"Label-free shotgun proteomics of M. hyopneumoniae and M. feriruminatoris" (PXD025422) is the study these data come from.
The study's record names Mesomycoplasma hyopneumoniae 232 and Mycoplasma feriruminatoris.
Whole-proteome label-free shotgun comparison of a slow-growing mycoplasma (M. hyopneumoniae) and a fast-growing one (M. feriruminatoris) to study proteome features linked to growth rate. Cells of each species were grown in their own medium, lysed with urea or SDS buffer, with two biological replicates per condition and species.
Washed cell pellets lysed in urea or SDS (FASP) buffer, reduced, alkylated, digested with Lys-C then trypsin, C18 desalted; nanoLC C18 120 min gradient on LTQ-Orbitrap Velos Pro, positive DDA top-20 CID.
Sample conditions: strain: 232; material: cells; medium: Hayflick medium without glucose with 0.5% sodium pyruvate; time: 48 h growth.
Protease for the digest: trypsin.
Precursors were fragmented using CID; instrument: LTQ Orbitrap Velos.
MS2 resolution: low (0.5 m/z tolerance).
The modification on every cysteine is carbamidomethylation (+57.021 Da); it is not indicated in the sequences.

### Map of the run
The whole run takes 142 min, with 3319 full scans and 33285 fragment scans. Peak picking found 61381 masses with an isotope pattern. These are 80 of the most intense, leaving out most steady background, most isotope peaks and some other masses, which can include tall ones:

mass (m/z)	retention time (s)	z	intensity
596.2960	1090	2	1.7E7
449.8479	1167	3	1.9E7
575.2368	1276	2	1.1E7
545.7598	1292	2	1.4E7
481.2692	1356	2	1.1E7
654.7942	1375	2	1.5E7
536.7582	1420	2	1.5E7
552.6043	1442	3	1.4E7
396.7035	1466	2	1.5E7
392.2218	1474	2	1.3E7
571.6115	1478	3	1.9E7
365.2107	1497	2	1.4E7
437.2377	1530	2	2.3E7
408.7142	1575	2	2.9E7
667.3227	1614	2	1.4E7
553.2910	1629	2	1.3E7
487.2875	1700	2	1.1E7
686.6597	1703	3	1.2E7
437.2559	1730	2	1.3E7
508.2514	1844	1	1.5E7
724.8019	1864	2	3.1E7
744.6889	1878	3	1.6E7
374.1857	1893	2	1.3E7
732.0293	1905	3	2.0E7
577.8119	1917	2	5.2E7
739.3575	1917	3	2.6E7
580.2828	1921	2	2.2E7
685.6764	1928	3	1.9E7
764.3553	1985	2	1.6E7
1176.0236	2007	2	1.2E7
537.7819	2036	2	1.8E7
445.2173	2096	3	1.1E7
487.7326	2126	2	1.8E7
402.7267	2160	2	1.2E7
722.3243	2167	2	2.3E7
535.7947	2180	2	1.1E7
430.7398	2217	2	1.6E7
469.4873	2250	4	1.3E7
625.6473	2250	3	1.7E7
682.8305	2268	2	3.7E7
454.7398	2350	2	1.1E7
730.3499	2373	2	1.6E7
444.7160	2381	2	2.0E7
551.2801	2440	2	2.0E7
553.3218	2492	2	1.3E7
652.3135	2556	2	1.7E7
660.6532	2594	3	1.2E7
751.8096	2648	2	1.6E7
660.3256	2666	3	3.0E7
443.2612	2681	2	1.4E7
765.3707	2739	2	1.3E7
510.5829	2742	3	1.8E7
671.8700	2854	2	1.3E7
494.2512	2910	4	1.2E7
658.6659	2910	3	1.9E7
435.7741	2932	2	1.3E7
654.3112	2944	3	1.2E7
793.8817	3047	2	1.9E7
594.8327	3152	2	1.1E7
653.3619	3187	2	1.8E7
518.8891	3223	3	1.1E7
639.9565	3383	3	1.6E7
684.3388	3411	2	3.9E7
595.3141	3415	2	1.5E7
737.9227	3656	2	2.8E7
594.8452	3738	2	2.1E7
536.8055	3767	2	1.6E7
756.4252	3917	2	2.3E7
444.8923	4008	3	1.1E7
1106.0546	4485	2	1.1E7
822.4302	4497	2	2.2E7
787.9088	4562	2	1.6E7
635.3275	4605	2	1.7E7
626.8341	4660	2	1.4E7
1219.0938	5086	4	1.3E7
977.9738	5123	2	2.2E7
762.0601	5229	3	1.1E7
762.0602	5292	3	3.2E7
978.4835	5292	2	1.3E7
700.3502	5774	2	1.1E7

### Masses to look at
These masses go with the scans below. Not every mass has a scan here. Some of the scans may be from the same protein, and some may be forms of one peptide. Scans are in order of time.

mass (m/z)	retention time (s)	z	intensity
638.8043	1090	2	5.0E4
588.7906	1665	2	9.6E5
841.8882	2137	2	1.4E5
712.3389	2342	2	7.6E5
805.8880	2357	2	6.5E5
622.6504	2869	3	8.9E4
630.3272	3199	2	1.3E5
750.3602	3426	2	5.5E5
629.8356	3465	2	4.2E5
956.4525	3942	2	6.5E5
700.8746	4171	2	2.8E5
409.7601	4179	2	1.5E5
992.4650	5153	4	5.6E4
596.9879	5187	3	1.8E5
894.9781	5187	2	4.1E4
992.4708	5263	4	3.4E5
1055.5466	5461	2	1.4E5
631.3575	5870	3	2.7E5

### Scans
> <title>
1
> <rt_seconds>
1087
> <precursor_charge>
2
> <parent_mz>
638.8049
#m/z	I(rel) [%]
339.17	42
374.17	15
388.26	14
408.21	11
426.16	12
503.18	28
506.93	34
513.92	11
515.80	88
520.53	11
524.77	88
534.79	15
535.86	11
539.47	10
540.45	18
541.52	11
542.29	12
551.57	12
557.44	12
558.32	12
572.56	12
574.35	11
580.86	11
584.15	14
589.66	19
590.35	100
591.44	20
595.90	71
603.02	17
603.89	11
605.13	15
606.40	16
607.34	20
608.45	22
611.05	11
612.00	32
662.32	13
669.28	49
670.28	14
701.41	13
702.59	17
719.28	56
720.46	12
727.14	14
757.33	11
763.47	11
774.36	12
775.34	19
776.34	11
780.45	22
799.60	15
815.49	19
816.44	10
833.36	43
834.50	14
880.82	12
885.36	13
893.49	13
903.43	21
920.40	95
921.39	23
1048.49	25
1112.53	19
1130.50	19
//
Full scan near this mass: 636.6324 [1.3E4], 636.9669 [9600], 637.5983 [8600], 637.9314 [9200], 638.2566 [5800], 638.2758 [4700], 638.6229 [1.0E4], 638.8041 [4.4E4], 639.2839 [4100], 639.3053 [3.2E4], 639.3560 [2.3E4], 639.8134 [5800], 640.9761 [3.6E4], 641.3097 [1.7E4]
Top candidate: EVQSNESEQVK (confidence 0.99)
From: DUF1410 domain-containing protein (mhp447, Q600K8, Mesomycoplasma hyopneumoniae)
Peak identities: 339.17 [b3-H2O] | 374.17 [y3] | 426.16 [b4-H2O] | 503.18 [y4] | 524.77 [y9(2+)] | 574.35 [y10(2+)] | 590.35 [y5] | 591.44 [y5 iso1] | 669.28 [b6-H2O] | 719.28 [y6] | 720.46 [y6 iso1] | 774.36 [b7] | 833.36 [y7] | 834.50 [y7 iso1] | 885.36 [b8-H2O] | 903.43 [b8 or y8-NH3] | 920.40 [y8] | 921.39 [y8 iso1] | 1048.49 [y9] | 1112.53 [b10-H2O] | 1130.50 [b10]

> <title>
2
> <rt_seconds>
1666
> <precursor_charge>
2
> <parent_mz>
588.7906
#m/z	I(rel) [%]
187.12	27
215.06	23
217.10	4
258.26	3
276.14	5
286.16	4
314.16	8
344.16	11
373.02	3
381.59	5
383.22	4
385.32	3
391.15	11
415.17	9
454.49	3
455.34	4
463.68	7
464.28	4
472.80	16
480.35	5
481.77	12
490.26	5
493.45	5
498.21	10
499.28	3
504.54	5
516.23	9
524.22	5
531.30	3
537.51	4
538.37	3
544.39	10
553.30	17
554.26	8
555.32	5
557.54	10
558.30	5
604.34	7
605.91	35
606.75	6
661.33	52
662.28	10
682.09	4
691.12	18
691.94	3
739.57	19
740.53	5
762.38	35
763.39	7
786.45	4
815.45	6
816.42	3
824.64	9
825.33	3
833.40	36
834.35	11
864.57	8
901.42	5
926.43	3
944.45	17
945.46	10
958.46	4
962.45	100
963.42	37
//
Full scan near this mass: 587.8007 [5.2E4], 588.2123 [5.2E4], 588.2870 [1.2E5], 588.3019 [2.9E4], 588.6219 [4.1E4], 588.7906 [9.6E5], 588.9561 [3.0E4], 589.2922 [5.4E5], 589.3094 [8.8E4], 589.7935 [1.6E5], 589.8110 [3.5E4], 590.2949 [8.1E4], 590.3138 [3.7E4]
Top candidate: TIEATGNVDEK (confidence 0.99)
From: DUF1410 domain-containing protein (mhp447, Q600K8, Mesomycoplasma hyopneumoniae)
Peak identities: 187.12 [a2] | 215.06 [b2] | 276.14 [y2] | 344.16 [b3] | 391.15 [y3] | 415.17 [b4] | 472.80 [y9-H2O(2+)] | 481.77 [y9(2+)] | 490.26 [y4] | 498.21 [b5-H2O] | 499.28 [b5-H2O iso1] | 516.23 [b5] | 604.34 [y5] | 661.33 [y6] | 662.28 [y6 iso1] | 762.38 [y7] | 763.39 [y7 iso1] | 786.45 [b8] | 815.45 [y8-H2O] | 833.40 [y8] | 834.35 [y8 iso1] | 901.42 [b9] | 944.45 [y9-H2O] | 945.46 [y9-H2O iso1] | 962.45 [y9] | 963.42 [y9 iso1]

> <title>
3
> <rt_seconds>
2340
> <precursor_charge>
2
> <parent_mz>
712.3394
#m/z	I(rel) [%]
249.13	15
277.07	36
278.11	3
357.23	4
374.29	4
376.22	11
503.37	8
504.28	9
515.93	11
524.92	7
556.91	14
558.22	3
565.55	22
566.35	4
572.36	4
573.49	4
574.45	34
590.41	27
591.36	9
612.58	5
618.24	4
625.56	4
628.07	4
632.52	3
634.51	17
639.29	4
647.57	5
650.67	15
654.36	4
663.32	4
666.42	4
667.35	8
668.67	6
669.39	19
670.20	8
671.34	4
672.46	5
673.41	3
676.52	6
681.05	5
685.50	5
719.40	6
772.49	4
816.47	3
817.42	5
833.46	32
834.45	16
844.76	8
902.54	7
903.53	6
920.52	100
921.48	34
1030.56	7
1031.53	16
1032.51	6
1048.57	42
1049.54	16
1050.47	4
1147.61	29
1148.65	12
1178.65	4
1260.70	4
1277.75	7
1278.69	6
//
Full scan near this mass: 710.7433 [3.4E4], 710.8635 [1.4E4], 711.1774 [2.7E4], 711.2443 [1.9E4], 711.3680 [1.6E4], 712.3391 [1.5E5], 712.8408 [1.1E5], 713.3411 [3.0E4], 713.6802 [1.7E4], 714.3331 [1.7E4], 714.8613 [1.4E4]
Against scan 1, the neutral mass is about 147.07 Da heavier. Recurring here: scan 1's y4, y5, y6, y7, y8, y9, y9(2+) and y10(2+). Moved by the same mass: that scan's b10 to 1277.75 (b11 here).
Top candidate: FEVQSNESEQVK (confidence 0.99)
From: DUF1410 domain-containing protein (mhp447, Q600K8, Mesomycoplasma hyopneumoniae)
Peak identities: 249.13 [a2] | 277.07 [b2] | 357.23 [y3-NH3] | 374.29 [y3] | 376.22 [b3] | 503.37 [y4] | 504.28 [b4] | 515.93 [y9-H2O(2+)] | 524.92 [y9(2+)] | 565.55 [y10-H2O(2+)] | 572.36 [y5-H2O] | 574.45 [y10(2+)] | 590.41 [y5] | 591.36 [b5] | 719.40 [y6] | 817.42 [b7-NH3] | 833.46 [y7] | 834.45 [b7] | 902.54 [y8-H2O] | 920.52 [y8] | 1030.56 [y9-H2O] | 1031.53 [y9-NH3] | 1048.57 [y9] | 1049.54 [y9 iso1] | 1050.47 [b9] | 1147.61 [y10] | 1148.65 [y10 iso1] | 1178.65 [b10] | 1260.70 [b11-NH3] | 1277.75 [b11] | 1278.69 [b11 iso1]

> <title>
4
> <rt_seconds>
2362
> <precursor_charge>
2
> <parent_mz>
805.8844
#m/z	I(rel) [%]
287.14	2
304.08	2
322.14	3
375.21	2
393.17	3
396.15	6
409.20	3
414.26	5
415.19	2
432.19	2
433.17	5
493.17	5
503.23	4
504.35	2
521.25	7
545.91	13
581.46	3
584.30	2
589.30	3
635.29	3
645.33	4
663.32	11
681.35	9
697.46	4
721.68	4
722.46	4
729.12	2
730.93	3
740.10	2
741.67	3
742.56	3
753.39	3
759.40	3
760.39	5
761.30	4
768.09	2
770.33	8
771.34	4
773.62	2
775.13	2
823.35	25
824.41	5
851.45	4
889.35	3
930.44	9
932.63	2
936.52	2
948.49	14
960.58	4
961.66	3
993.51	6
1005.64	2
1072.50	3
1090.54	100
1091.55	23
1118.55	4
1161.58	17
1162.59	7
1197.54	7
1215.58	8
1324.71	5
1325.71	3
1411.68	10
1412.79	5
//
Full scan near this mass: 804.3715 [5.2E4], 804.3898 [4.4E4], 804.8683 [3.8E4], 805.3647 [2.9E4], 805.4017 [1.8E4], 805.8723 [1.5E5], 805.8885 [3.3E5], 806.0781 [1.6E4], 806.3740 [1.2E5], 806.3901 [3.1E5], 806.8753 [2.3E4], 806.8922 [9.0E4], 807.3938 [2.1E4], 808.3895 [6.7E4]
Top candidate: AQSYAPGITSSDSQAK (confidence 0.99)
From: DUF1410 domain-containing protein (mhp447, Q600K8, Mesomycoplasma hyopneumoniae)
Peak identities: 287.14 [b3] | 432.19 [b4-H2O] | 493.17 [a5] | 503.23 [b5-H2O] | 521.25 [b5] | 545.91 [y11(2+)] | 635.29 [y6] | 663.32 [y13(2+)] | 722.46 [y7] | 760.39 [a8] | 823.35 [y8] | 824.41 [y8 iso1] | 889.35 [b9] | 936.52 [y9] | 948.49 [a10] | 993.51 [y10] | 1072.50 [y11-H2O] | 1090.54 [y11] | 1091.55 [y11 iso1] | 1161.58 [y12] | 1162.59 [y12 iso1] | 1324.71 [y13] | 1325.71 [y13 iso1] | 1411.68 [y14] | 1412.79 [y14 iso1]

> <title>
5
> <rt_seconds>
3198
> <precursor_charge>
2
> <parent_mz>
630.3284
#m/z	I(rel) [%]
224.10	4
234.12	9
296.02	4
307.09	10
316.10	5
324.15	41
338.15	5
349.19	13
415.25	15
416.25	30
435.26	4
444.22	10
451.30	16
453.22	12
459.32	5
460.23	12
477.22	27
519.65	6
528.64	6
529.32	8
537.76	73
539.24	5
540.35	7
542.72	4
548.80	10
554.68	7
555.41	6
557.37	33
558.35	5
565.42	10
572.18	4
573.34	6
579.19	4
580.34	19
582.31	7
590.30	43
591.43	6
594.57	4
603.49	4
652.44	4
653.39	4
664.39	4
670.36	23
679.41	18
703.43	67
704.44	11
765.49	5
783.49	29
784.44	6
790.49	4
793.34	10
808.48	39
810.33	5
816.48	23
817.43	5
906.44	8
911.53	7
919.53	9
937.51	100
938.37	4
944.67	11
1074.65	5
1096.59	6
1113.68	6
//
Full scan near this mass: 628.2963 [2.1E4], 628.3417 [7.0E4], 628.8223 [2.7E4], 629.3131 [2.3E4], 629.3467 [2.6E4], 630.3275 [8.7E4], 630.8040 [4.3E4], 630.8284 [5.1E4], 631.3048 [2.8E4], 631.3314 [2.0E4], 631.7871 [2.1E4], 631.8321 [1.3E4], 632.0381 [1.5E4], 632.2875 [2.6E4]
Top candidate: DAEQILIQN[Deamidated]SK (confidence 0.98)
From: DUF1410 domain-containing protein (mhp447, Q600K8, Mesomycoplasma hyopneumoniae)
Peak identities: 234.12 [y2] | 316.10 [b3] | 349.19 [y3] | 416.25 [a4] | 444.22 [b4] | 459.32 [y4-H2O] | 460.23 [y4-NH3] | 477.22 [y4] | 529.32 [a5] | 537.76 [y9(2+)] | 539.24 [b5-H2O] | 540.35 [b5-NH3] | 557.37 [b5] | 558.35 [b5 iso1] | 573.34 [y5-NH3] | 590.30 [y5] | 591.43 [y5 iso1] | 652.44 [b6-H2O] | 653.39 [b6-NH3] | 670.36 [b6] | 703.43 [y6] | 704.44 [y6 iso1] | 765.49 [b7-H2O] | 783.49 [b7] | 784.44 [b7 iso1] | 816.48 [y7] | 817.43 [y7 iso1] | 911.53 [b8] | 944.67 [y8] | 1096.59 [b10-NH3] | 1113.68 [b10]

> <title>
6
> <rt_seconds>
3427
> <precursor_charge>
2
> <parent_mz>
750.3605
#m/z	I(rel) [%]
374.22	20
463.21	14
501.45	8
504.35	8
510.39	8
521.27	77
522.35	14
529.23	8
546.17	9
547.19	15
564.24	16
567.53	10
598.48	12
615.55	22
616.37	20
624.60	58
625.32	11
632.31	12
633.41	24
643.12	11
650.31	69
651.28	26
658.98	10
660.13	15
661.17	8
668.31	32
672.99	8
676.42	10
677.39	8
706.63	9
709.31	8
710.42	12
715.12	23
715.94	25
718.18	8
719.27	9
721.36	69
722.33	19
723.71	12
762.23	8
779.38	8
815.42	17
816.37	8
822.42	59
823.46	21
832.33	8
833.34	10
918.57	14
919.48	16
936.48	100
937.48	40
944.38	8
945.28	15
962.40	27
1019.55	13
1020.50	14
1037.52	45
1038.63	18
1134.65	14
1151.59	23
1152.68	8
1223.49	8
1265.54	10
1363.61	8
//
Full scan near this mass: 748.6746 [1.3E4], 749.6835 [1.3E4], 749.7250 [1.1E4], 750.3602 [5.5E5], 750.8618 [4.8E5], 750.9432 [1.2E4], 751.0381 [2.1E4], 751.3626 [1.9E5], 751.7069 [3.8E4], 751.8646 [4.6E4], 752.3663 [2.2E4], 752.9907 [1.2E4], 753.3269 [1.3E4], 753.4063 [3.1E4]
Top candidate: FSNNTNTAEFNLK (confidence 0.99)
From: DUF1410 domain-containing protein (mhp447, Q600K8, Mesomycoplasma hyopneumoniae)
Peak identities: 374.22 [y3] | 463.21 [b4] | 521.27 [y4] | 522.35 [y4 iso1] | 546.17 [b5-H2O] | 547.19 [b5-NH3] | 564.24 [b5] | 632.31 [y5-H2O] | 633.41 [y11(2+)] | 650.31 [y5] | 651.28 [y5 iso1] | 721.36 [y6] | 722.33 [y6 iso1] | 762.23 [b7-NH3] | 779.38 [b7] | 822.42 [y7] | 823.46 [y7 iso1] | 832.33 [b8-H2O] | 833.34 [b8-NH3] | 919.48 [y8-NH3] | 936.48 [y8] | 937.48 [y8 iso1] | 962.40 [b9-NH3] | 1019.55 [y9-H2O] | 1020.50 [y9-NH3] | 1037.52 [y9] | 1038.63 [y9 iso1] | 1151.59 [y10] | 1152.68 [y10 iso1] | 1223.49 [b11-NH3] | 1265.54 [y11]

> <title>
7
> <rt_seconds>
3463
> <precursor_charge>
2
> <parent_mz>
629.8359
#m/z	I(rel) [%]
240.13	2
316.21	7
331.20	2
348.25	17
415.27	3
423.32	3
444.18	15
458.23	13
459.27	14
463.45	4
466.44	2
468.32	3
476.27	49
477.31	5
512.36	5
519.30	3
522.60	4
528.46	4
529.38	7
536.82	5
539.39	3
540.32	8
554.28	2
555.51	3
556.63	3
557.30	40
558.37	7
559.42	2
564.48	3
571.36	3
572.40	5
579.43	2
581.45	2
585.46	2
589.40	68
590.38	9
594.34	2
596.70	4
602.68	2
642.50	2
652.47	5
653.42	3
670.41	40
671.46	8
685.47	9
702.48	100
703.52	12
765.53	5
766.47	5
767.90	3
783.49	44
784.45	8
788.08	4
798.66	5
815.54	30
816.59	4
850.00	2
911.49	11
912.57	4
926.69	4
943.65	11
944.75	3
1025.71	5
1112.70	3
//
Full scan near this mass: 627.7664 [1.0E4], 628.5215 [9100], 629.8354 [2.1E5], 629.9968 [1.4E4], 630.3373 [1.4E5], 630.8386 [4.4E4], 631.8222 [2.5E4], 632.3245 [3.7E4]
Relative to scan 5, the neutral mass is about 0.98 Da lighter. Shared peaks include that scan's b3, b4, b5, b6, b7 and b8.
Top candidate: DAEQILIQNSK (confidence 0.99)
From: DUF1410 domain-containing protein (mhp447, Q600K8, Mesomycoplasma hyopneumoniae)
Peak identities: 316.21 [b3] | 331.20 [y3-NH3] | 348.25 [y3] | 444.18 [b4] | 458.23 [y4-H2O] | 459.27 [y4-NH3] | 476.27 [y4] | 477.31 [y4 iso1] | 536.82 [y9(2+)] | 539.39 [b5-H2O] | 540.32 [b5-NH3] | 557.30 [b5] | 558.37 [b5 iso1] | 571.36 [y5-H2O] | 589.40 [y5] | 590.38 [y5 iso1] | 652.47 [b6-H2O] | 670.41 [b6] | 671.46 [b6 iso1] | 685.47 [y6-NH3] | 702.48 [y6] | 703.52 [y6 iso1] | 765.53 [b7-H2O] | 783.49 [b7] | 784.45 [b7 iso1] | 815.54 [y7] | 816.59 [y7 iso1] | 911.49 [b8] | 912.57 [b8 iso1] | 926.69 [y8-NH3] | 943.65 [y8] | 944.75 [y8 iso1] | 1025.71 [b9] | 1112.70 [b10]

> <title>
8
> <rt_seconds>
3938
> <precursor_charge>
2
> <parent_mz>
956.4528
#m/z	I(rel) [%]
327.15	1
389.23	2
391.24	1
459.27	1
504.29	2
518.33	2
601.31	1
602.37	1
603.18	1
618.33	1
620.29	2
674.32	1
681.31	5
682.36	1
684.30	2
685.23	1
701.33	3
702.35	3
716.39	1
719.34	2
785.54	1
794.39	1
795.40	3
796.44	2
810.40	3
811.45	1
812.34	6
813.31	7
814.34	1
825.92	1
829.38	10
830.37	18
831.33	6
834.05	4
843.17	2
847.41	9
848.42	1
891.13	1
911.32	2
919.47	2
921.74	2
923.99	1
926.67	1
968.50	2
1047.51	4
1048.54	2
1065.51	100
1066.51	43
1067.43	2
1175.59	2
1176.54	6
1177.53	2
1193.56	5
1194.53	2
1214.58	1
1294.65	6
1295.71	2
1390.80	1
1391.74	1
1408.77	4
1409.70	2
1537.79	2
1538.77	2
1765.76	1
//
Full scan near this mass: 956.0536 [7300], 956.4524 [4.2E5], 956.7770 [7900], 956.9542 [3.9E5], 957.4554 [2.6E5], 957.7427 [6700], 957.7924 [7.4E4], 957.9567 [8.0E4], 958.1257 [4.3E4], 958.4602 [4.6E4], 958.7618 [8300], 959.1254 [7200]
Top candidate: LNFENTQPGTEYEIEK (confidence 0.99)
From: DUF1410 domain-containing protein (mhp447, Q600K8, Mesomycoplasma hyopneumoniae)
Peak identities: 389.23 [y3] | 518.33 [y4] | 681.31 [y5] | 682.36 [y5 iso1] | 701.33 [b6-H2O] | 719.34 [b6] | 810.40 [y6] | 811.45 [y6 iso1] | 829.38 [b7-H2O] | 830.37 [b7-NH3] | 831.33 [b7-NH3 iso1] | 834.05 [y14-H2O(2+)] | 847.41 [b7] | 848.42 [b7 iso1] | 911.32 [y7] | 1047.51 [y9-H2O] | 1065.51 [y9] | 1066.51 [y9 iso1] | 1176.54 [y10-NH3] | 1177.53 [y10-NH3 iso1] | 1193.56 [y10] | 1194.53 [y10 iso1] | 1294.65 [y11] | 1295.71 [y11 iso1] | 1408.77 [y12] | 1409.70 [y12 iso1] | 1765.76 [b15]

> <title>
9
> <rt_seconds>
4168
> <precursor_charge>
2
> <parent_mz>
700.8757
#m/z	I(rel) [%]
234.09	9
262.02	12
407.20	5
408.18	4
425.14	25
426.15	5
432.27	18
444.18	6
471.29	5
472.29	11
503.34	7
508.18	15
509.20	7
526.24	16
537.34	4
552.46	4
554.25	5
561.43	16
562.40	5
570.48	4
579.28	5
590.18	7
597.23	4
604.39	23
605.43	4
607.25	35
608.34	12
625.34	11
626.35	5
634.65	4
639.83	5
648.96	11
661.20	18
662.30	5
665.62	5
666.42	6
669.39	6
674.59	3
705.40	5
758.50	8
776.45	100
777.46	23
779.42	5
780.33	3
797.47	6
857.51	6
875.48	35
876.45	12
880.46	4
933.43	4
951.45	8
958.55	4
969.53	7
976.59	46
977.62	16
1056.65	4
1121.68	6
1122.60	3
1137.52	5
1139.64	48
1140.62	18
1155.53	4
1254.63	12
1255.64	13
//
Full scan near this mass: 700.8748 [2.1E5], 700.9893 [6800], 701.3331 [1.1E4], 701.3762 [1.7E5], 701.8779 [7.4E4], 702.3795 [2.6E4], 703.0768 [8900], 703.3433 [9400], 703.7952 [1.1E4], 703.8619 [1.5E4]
Top candidate: NFYTVATTASVVK (confidence 0.99)
From: DUF1410 domain-containing protein (mhp447, Q600K8, Mesomycoplasma hyopneumoniae)
Peak identities: 234.09 [a2] | 262.02 [b2] | 407.20 [b3-H2O] | 425.14 [b3] | 426.15 [b3 iso1] | 432.27 [y4] | 503.34 [y5] | 508.18 [b4-H2O] | 526.24 [b4] | 561.43 [y11-H2O(2+)] | 570.48 [y11(2+)] | 597.23 [a5] | 604.39 [y6] | 605.43 [y6 iso1] | 607.25 [b5-H2O] | 625.34 [b5] | 626.35 [b5 iso1] | 705.40 [y7] | 758.50 [y8-H2O] | 776.45 [y8] | 777.46 [y8 iso1] | 779.42 [b7-H2O] | 797.47 [b7] | 857.51 [y9-H2O] | 875.48 [y9] | 876.45 [y9 iso1] | 880.46 [b8-H2O] | 951.45 [b9-H2O] | 958.55 [y10-H2O] | 969.53 [b9] | 976.59 [y10] | 977.62 [y10 iso1] | 1056.65 [b10] | 1121.68 [y11-H2O] | 1137.52 [b11-H2O] | 1139.64 [y11] | 1140.62 [y11 iso1] | 1155.53 [b11] | 1254.63 [b12]

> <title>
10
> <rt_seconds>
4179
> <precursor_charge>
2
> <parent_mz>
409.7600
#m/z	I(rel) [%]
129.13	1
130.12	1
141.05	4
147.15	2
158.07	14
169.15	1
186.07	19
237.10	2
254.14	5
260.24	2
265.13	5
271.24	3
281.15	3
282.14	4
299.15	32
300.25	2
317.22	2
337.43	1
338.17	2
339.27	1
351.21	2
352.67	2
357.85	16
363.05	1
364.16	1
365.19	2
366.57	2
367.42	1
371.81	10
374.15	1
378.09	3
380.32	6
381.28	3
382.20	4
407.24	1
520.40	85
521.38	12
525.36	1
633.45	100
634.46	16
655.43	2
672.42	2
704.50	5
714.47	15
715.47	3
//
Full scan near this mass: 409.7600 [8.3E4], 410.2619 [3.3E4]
Top candidate: NAIIFLK (confidence 0.95)
From: DUF1410 domain-containing protein (mhp447, Q600K8, Mesomycoplasma hyopneumoniae)
Peak identities: 147.15 [y1] | 158.07 [a2] | 186.07 [b2] | 260.24 [y2] | 271.24 [a3] | 281.15 [b3-H2O] | 282.14 [b3-NH3] | 299.15 [b3] | 317.22 [y5(2+)] | 352.67 [y6(2+)] | 407.24 [y3] | 520.40 [y4] | 521.38 [y4 iso1] | 633.45 [y5] | 634.46 [y5 iso1] | 672.42 [b6] | 704.50 [y6]

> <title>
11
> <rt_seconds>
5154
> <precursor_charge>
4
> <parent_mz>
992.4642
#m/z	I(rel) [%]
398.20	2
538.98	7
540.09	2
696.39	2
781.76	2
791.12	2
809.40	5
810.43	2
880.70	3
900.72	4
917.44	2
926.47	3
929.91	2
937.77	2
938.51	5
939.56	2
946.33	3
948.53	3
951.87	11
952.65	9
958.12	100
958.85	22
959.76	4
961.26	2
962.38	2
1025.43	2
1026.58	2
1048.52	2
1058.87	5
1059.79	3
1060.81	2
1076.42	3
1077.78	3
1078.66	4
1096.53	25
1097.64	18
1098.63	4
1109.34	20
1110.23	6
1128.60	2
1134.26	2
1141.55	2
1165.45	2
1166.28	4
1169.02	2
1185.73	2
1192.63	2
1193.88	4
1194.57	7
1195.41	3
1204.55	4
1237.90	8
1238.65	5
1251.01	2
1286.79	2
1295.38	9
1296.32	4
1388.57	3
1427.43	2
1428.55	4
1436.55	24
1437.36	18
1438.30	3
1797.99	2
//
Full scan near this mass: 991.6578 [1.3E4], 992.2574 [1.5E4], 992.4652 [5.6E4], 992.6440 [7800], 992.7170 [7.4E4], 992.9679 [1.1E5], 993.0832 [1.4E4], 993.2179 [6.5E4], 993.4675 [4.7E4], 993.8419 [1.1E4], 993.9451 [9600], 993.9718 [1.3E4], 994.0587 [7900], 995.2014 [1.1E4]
Top candidate: KYEFAGLESAPGQDSGLTELNYEYLN[Deamidated]NKLEEDSNK (confidence 0.55) or KYEFAGLESAPGQDSGLTELNYEYLNN[Deamidated]KLEEDSNK (confidence 0.25) or KYEFAGLESAPGQDSGLTELNYEYLNNKLEEDSN[Deamidated]K (confidence 0.10) or KYEFAGLESAPGQDSGLTELN[Deamidated]YEYLNNKLEEDSNK (confidence 0.05)
Too few site-determining ions to place the modification firmly.
From: DUF1410 domain-containing protein (mhp447, Q600K8, Mesomycoplasma hyopneumoniae)
Peak identities (first sequence): 538.98 [y9(2+)] | 696.39 [b6] | 809.40 [b7] | 810.43 [b7 iso1] | 880.70 [y14(2+)] | 926.47 [b18(2+)] | 938.51 [b8] | 939.56 [b8 iso1] | 951.87 [y25-H2O(3+)] | 958.12 [y25(3+)] | 1076.42 [y9] | 1078.66 [b10-H2O] | 1096.53 [b10] | 1097.64 [b10 iso1] | 1109.34 [y18(2+)] | 1237.90 [y21(2+)] | 1295.38 [y22(2+)] | 1388.57 [b25(2+)] | 1436.55 [y25(2+)]

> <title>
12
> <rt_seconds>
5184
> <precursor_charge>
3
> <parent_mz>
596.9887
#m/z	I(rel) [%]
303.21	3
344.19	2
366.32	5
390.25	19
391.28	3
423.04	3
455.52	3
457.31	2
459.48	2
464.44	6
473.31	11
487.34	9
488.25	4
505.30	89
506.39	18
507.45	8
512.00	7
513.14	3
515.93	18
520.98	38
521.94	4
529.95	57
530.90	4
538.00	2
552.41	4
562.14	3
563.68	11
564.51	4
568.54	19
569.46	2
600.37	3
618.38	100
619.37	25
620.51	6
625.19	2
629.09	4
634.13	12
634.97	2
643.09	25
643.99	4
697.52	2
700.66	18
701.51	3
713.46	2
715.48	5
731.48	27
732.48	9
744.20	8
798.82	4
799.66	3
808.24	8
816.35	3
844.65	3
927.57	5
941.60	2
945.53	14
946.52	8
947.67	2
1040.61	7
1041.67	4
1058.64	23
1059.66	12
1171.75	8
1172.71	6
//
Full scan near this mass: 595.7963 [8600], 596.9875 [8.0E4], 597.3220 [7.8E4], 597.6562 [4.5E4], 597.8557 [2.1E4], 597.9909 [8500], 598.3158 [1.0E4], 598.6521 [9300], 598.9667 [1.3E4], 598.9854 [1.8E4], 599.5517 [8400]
Top candidate: LSHYTITELLLDSQR (confidence 0.99)
From: DUF1410 domain-containing protein (mhp447, Q600K8, Mesomycoplasma hyopneumoniae)
Peak identities: 303.21 [y2] | 366.32 [y6(2+)] | 390.25 [y3] | 391.28 [y3 iso1] | 423.04 [y7(2+)] | 473.31 [b8(2+) or a4] | 487.34 [y8(2+)] | 505.30 [y4] | 506.39 [y4 iso1] | 520.98 [b9-H2O(2+)] | 529.95 [b9(2+)] | 538.00 [y9(2+)] | 600.37 [y5-H2O] | 618.38 [y5] | 619.37 [y5 iso1] | 634.13 [b11-H2O(2+)] | 643.09 [b11(2+)] | 700.66 [b12(2+)] | 713.46 [y6-H2O] | 715.48 [b6] | 731.48 [y6] | 732.48 [y6 iso1] | 744.20 [b13(2+)] | 808.24 [b14(2+)] | 844.65 [y7] | 945.53 [b8] | 946.52 [b8 iso1] | 1040.61 [b9-H2O] | 1041.67 [b9-H2O iso1] | 1058.64 [b9] | 1059.66 [b9 iso1] | 1171.75 [b10] | 1172.71 [b10 iso1]

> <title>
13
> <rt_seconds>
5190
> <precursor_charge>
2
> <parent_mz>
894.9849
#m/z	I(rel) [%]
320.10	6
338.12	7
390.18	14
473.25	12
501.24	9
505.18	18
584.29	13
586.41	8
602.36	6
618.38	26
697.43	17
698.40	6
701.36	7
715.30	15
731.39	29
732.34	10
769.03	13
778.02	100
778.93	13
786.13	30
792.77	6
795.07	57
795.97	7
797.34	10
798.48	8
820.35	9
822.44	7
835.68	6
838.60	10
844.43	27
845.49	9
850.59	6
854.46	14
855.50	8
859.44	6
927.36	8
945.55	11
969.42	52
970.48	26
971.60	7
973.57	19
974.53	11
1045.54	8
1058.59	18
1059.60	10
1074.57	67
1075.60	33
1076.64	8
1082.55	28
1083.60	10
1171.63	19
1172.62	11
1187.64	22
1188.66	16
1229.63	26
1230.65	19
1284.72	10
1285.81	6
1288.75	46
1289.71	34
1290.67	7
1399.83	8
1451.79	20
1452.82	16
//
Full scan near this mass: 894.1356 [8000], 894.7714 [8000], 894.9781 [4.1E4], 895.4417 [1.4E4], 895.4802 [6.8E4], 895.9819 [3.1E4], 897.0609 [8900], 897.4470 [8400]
Same neutral mass as scan 12, in a different charge state and at about the same time. The peaks in common include that scan's b8, b9, b10, y3, y4, y5, y6 and y7.
Top candidate: LSHYTITELLLDSQR (confidence 0.90)
From: DUF1410 domain-containing protein (mhp447, Q600K8, Mesomycoplasma hyopneumoniae)
Peak identities: 320.10 [b3-H2O] | 338.12 [b3] | 390.18 [y3] | 473.25 [a4] | 501.24 [b4] | 505.18 [y4] | 584.29 [b5-H2O] | 586.41 [b10(2+)] | 602.36 [b5] | 618.38 [y5] | 697.43 [b6-H2O] | 698.40 [b6-H2O iso1] | 715.30 [b6] | 731.39 [y6] | 732.34 [y6 iso1] | 786.13 [y13-H2O(2+)] | 795.07 [y13(2+)] | 838.60 [y14(2+)] | 844.43 [y7] | 845.49 [y7 iso1] | 927.36 [b8-H2O] | 945.55 [b8] | 973.57 [y8] | 974.53 [y8 iso1] | 1058.59 [b9] | 1059.60 [b9 iso1] | 1074.57 [y9] | 1075.60 [y9 iso1] | 1171.63 [b10] | 1172.62 [b10 iso1] | 1187.64 [y10] | 1188.66 [y10 iso1] | 1284.72 [b11] | 1285.81 [b11 iso1] | 1288.75 [y11] | 1289.71 [y11 iso1] | 1399.83 [b12] | 1451.79 [y12] | 1452.82 [y12 iso1]

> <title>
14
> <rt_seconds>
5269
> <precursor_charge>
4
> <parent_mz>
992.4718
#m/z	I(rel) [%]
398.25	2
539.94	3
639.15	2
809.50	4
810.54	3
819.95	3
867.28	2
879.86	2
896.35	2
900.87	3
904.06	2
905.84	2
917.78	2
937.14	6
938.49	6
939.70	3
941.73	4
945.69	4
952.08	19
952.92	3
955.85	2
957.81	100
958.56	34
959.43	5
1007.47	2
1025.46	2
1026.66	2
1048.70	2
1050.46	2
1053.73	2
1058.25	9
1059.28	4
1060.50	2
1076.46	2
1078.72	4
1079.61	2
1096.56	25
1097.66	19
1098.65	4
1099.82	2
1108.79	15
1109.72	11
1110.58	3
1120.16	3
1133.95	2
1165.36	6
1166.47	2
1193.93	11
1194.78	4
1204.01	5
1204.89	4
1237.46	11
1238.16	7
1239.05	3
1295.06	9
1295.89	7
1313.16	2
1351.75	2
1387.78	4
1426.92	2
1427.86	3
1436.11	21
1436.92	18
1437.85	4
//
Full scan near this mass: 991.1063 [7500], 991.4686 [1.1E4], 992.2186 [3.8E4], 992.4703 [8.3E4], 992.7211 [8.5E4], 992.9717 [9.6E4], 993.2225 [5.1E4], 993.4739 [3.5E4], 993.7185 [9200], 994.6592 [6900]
Top candidate: KYEFAGLESAPGQDSGLTELN[Deamidated]YEYLNNKLEEDSNK (confidence 0.45) or KYEFAGLESAPGQDSGLTELNYEYLNNKLEEDSNK via the M+1 peak (confidence 0.20) or KYEFAGLESAPGQDSGLTELNYEYLN[Deamidated]NKLEEDSNK (confidence 0.10) or KYEFAGLESAPGQDSGLTELNYEYLNNKLEEDSN[Deamidated]K (confidence 0.05) or another sequence or form (confidence 0.20)
Deamidation and a 13C precursor both add about 1 Da.
From: DUF1410 domain-containing protein (mhp447, Q600K8, Mesomycoplasma hyopneumoniae), if the peptide is right
Peak identities (first sequence): 809.50 [b7] | 810.54 [b7 iso1] | 938.49 [b8] | 952.08 [y25-H2O(3+)] | 957.81 [y25(3+)] | 1007.47 [b9-H2O] | 1025.46 [b9] | 1058.25 [y17(2+)] | 1076.46 [y9] | 1096.56 [b10] | 1097.66 [b10 iso1] | 1108.79 [y18(2+)] | 1193.93 [y20(2+)] | 1237.46 [y21(2+)] | 1295.06 [y22(2+)] | 1387.78 [y24(2+)] | 1436.11 [y25(2+)]

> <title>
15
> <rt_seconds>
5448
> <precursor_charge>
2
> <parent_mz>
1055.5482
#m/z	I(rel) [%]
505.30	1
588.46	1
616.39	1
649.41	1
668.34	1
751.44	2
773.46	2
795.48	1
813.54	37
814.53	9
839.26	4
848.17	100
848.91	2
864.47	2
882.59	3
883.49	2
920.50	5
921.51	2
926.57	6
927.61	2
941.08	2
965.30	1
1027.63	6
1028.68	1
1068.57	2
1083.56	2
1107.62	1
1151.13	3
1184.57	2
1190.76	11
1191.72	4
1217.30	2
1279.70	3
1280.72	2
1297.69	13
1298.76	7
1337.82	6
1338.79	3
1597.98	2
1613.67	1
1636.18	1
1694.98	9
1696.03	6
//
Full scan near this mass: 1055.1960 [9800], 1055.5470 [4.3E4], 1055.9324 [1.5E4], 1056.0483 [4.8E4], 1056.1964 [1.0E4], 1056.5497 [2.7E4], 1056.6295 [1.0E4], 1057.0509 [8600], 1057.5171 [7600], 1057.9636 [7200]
Top candidate: TQGEPPYFYTIPQIQSIK (confidence 0.99)
From: DUF1410 domain-containing protein (mhp447, Q600K8, Mesomycoplasma hyopneumoniae)
Peak identities: 588.46 [y5] | 773.46 [b7] | 813.54 [y7] | 814.53 [y7 iso1] | 839.26 [y14-H2O(2+)] | 848.17 [y14(2+)] | 920.50 [b8] | 921.51 [b8 iso1] | 926.57 [y8] | 927.61 [y8 iso1] | 1027.63 [y9] | 1028.68 [y9 iso1] | 1083.56 [b9] | 1184.57 [b10] | 1190.76 [y10] | 1191.72 [y10 iso1] | 1279.70 [b11-H2O] | 1297.69 [b11] | 1298.76 [b11 iso1] | 1337.82 [y11] | 1338.79 [y11 iso1] | 1694.98 [y14] | 1696.03 [y14 iso1]

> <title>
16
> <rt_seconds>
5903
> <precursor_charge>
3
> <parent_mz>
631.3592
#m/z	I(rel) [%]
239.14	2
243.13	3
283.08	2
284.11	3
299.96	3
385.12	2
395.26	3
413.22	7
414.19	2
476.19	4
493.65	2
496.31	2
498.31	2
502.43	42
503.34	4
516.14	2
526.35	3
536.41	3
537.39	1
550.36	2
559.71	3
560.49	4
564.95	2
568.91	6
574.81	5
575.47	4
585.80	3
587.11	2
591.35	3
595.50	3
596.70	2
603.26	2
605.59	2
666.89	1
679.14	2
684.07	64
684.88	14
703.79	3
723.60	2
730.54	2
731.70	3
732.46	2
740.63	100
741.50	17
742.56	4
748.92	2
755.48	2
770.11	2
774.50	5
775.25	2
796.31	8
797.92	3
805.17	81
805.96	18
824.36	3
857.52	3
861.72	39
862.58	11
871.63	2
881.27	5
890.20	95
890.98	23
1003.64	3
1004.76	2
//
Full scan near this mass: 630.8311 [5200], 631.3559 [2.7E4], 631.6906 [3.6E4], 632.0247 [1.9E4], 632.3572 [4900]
Top candidate: IGLELTFDPVRDIYLK (confidence 0.95)
From: DUF1410 domain-containing protein (mhp447, Q600K8, Mesomycoplasma hyopneumoniae)
Peak identities: 284.11 [b3] | 413.22 [b4] | 414.19 [b4 iso1] | 502.43 [y8(2+)] | 526.35 [b5] | 536.41 [y4] | 537.39 [y4 iso1] | 679.14 [b12(2+)] | 684.07 [y11(2+)] | 740.63 [y12(2+)] | 774.50 [b7] | 805.17 [y13(2+)] | 861.72 [y14(2+)] | 890.20 [y15(2+)] | 1003.64 [y8] | 1004.76 [y8 iso1]

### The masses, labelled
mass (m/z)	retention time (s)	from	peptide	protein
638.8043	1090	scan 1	EVQSNESEQVK	mhp447
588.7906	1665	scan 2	TIEATGNVDEK	mhp447
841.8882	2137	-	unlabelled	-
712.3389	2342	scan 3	FEVQSNESEQVK	mhp447
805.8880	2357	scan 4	AQSYAPGITSSDSQAK	mhp447
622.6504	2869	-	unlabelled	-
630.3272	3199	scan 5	DAEQILIQN[Deamidated]SK	mhp447
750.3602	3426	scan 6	FSNNTNTAEFNLK	mhp447
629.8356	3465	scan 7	DAEQILIQNSK	mhp447
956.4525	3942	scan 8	LNFENTQPGTEYEIEK	mhp447
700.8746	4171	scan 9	NFYTVATTASVVK	mhp447
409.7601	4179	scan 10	NAIIFLK	mhp447
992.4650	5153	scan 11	KYEFAGLESAPGQDSGLTELNYEYLN[Deamidated]NKLEEDSNK (site uncertain)	mhp447
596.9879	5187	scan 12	LSHYTITELLLDSQR	mhp447
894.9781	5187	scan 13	LSHYTITELLLDSQR	mhp447
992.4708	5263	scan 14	KYEFAGLESAPGQDSGLTELN[Deamidated]YEYLNNKLEEDSNK (only a guess)	mhp447, if the peptide is right
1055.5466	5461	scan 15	TQGEPPYFYTIPQIQSIK	mhp447
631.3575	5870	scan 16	IGLELTFDPVRDIYLK	mhp447

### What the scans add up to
- Scans 1, 2, 3, 4, 5, 6, 7, 8, 9, 10, 11, 12, 13, 15 and 16: 13 peptides of DUF1410 domain-containing protein (mhp447, Q600K8, Mesomycoplasma hyopneumoniae). These scans cover residues 881-933, 964-970, 986-998, 1003-1017, 1033-1045, 1056-1071, 1090-1100, 1105-1120, 1140-1155, 1165-1176 and 1183-1193 of its 3969 residues. Scan 14 may belong here too.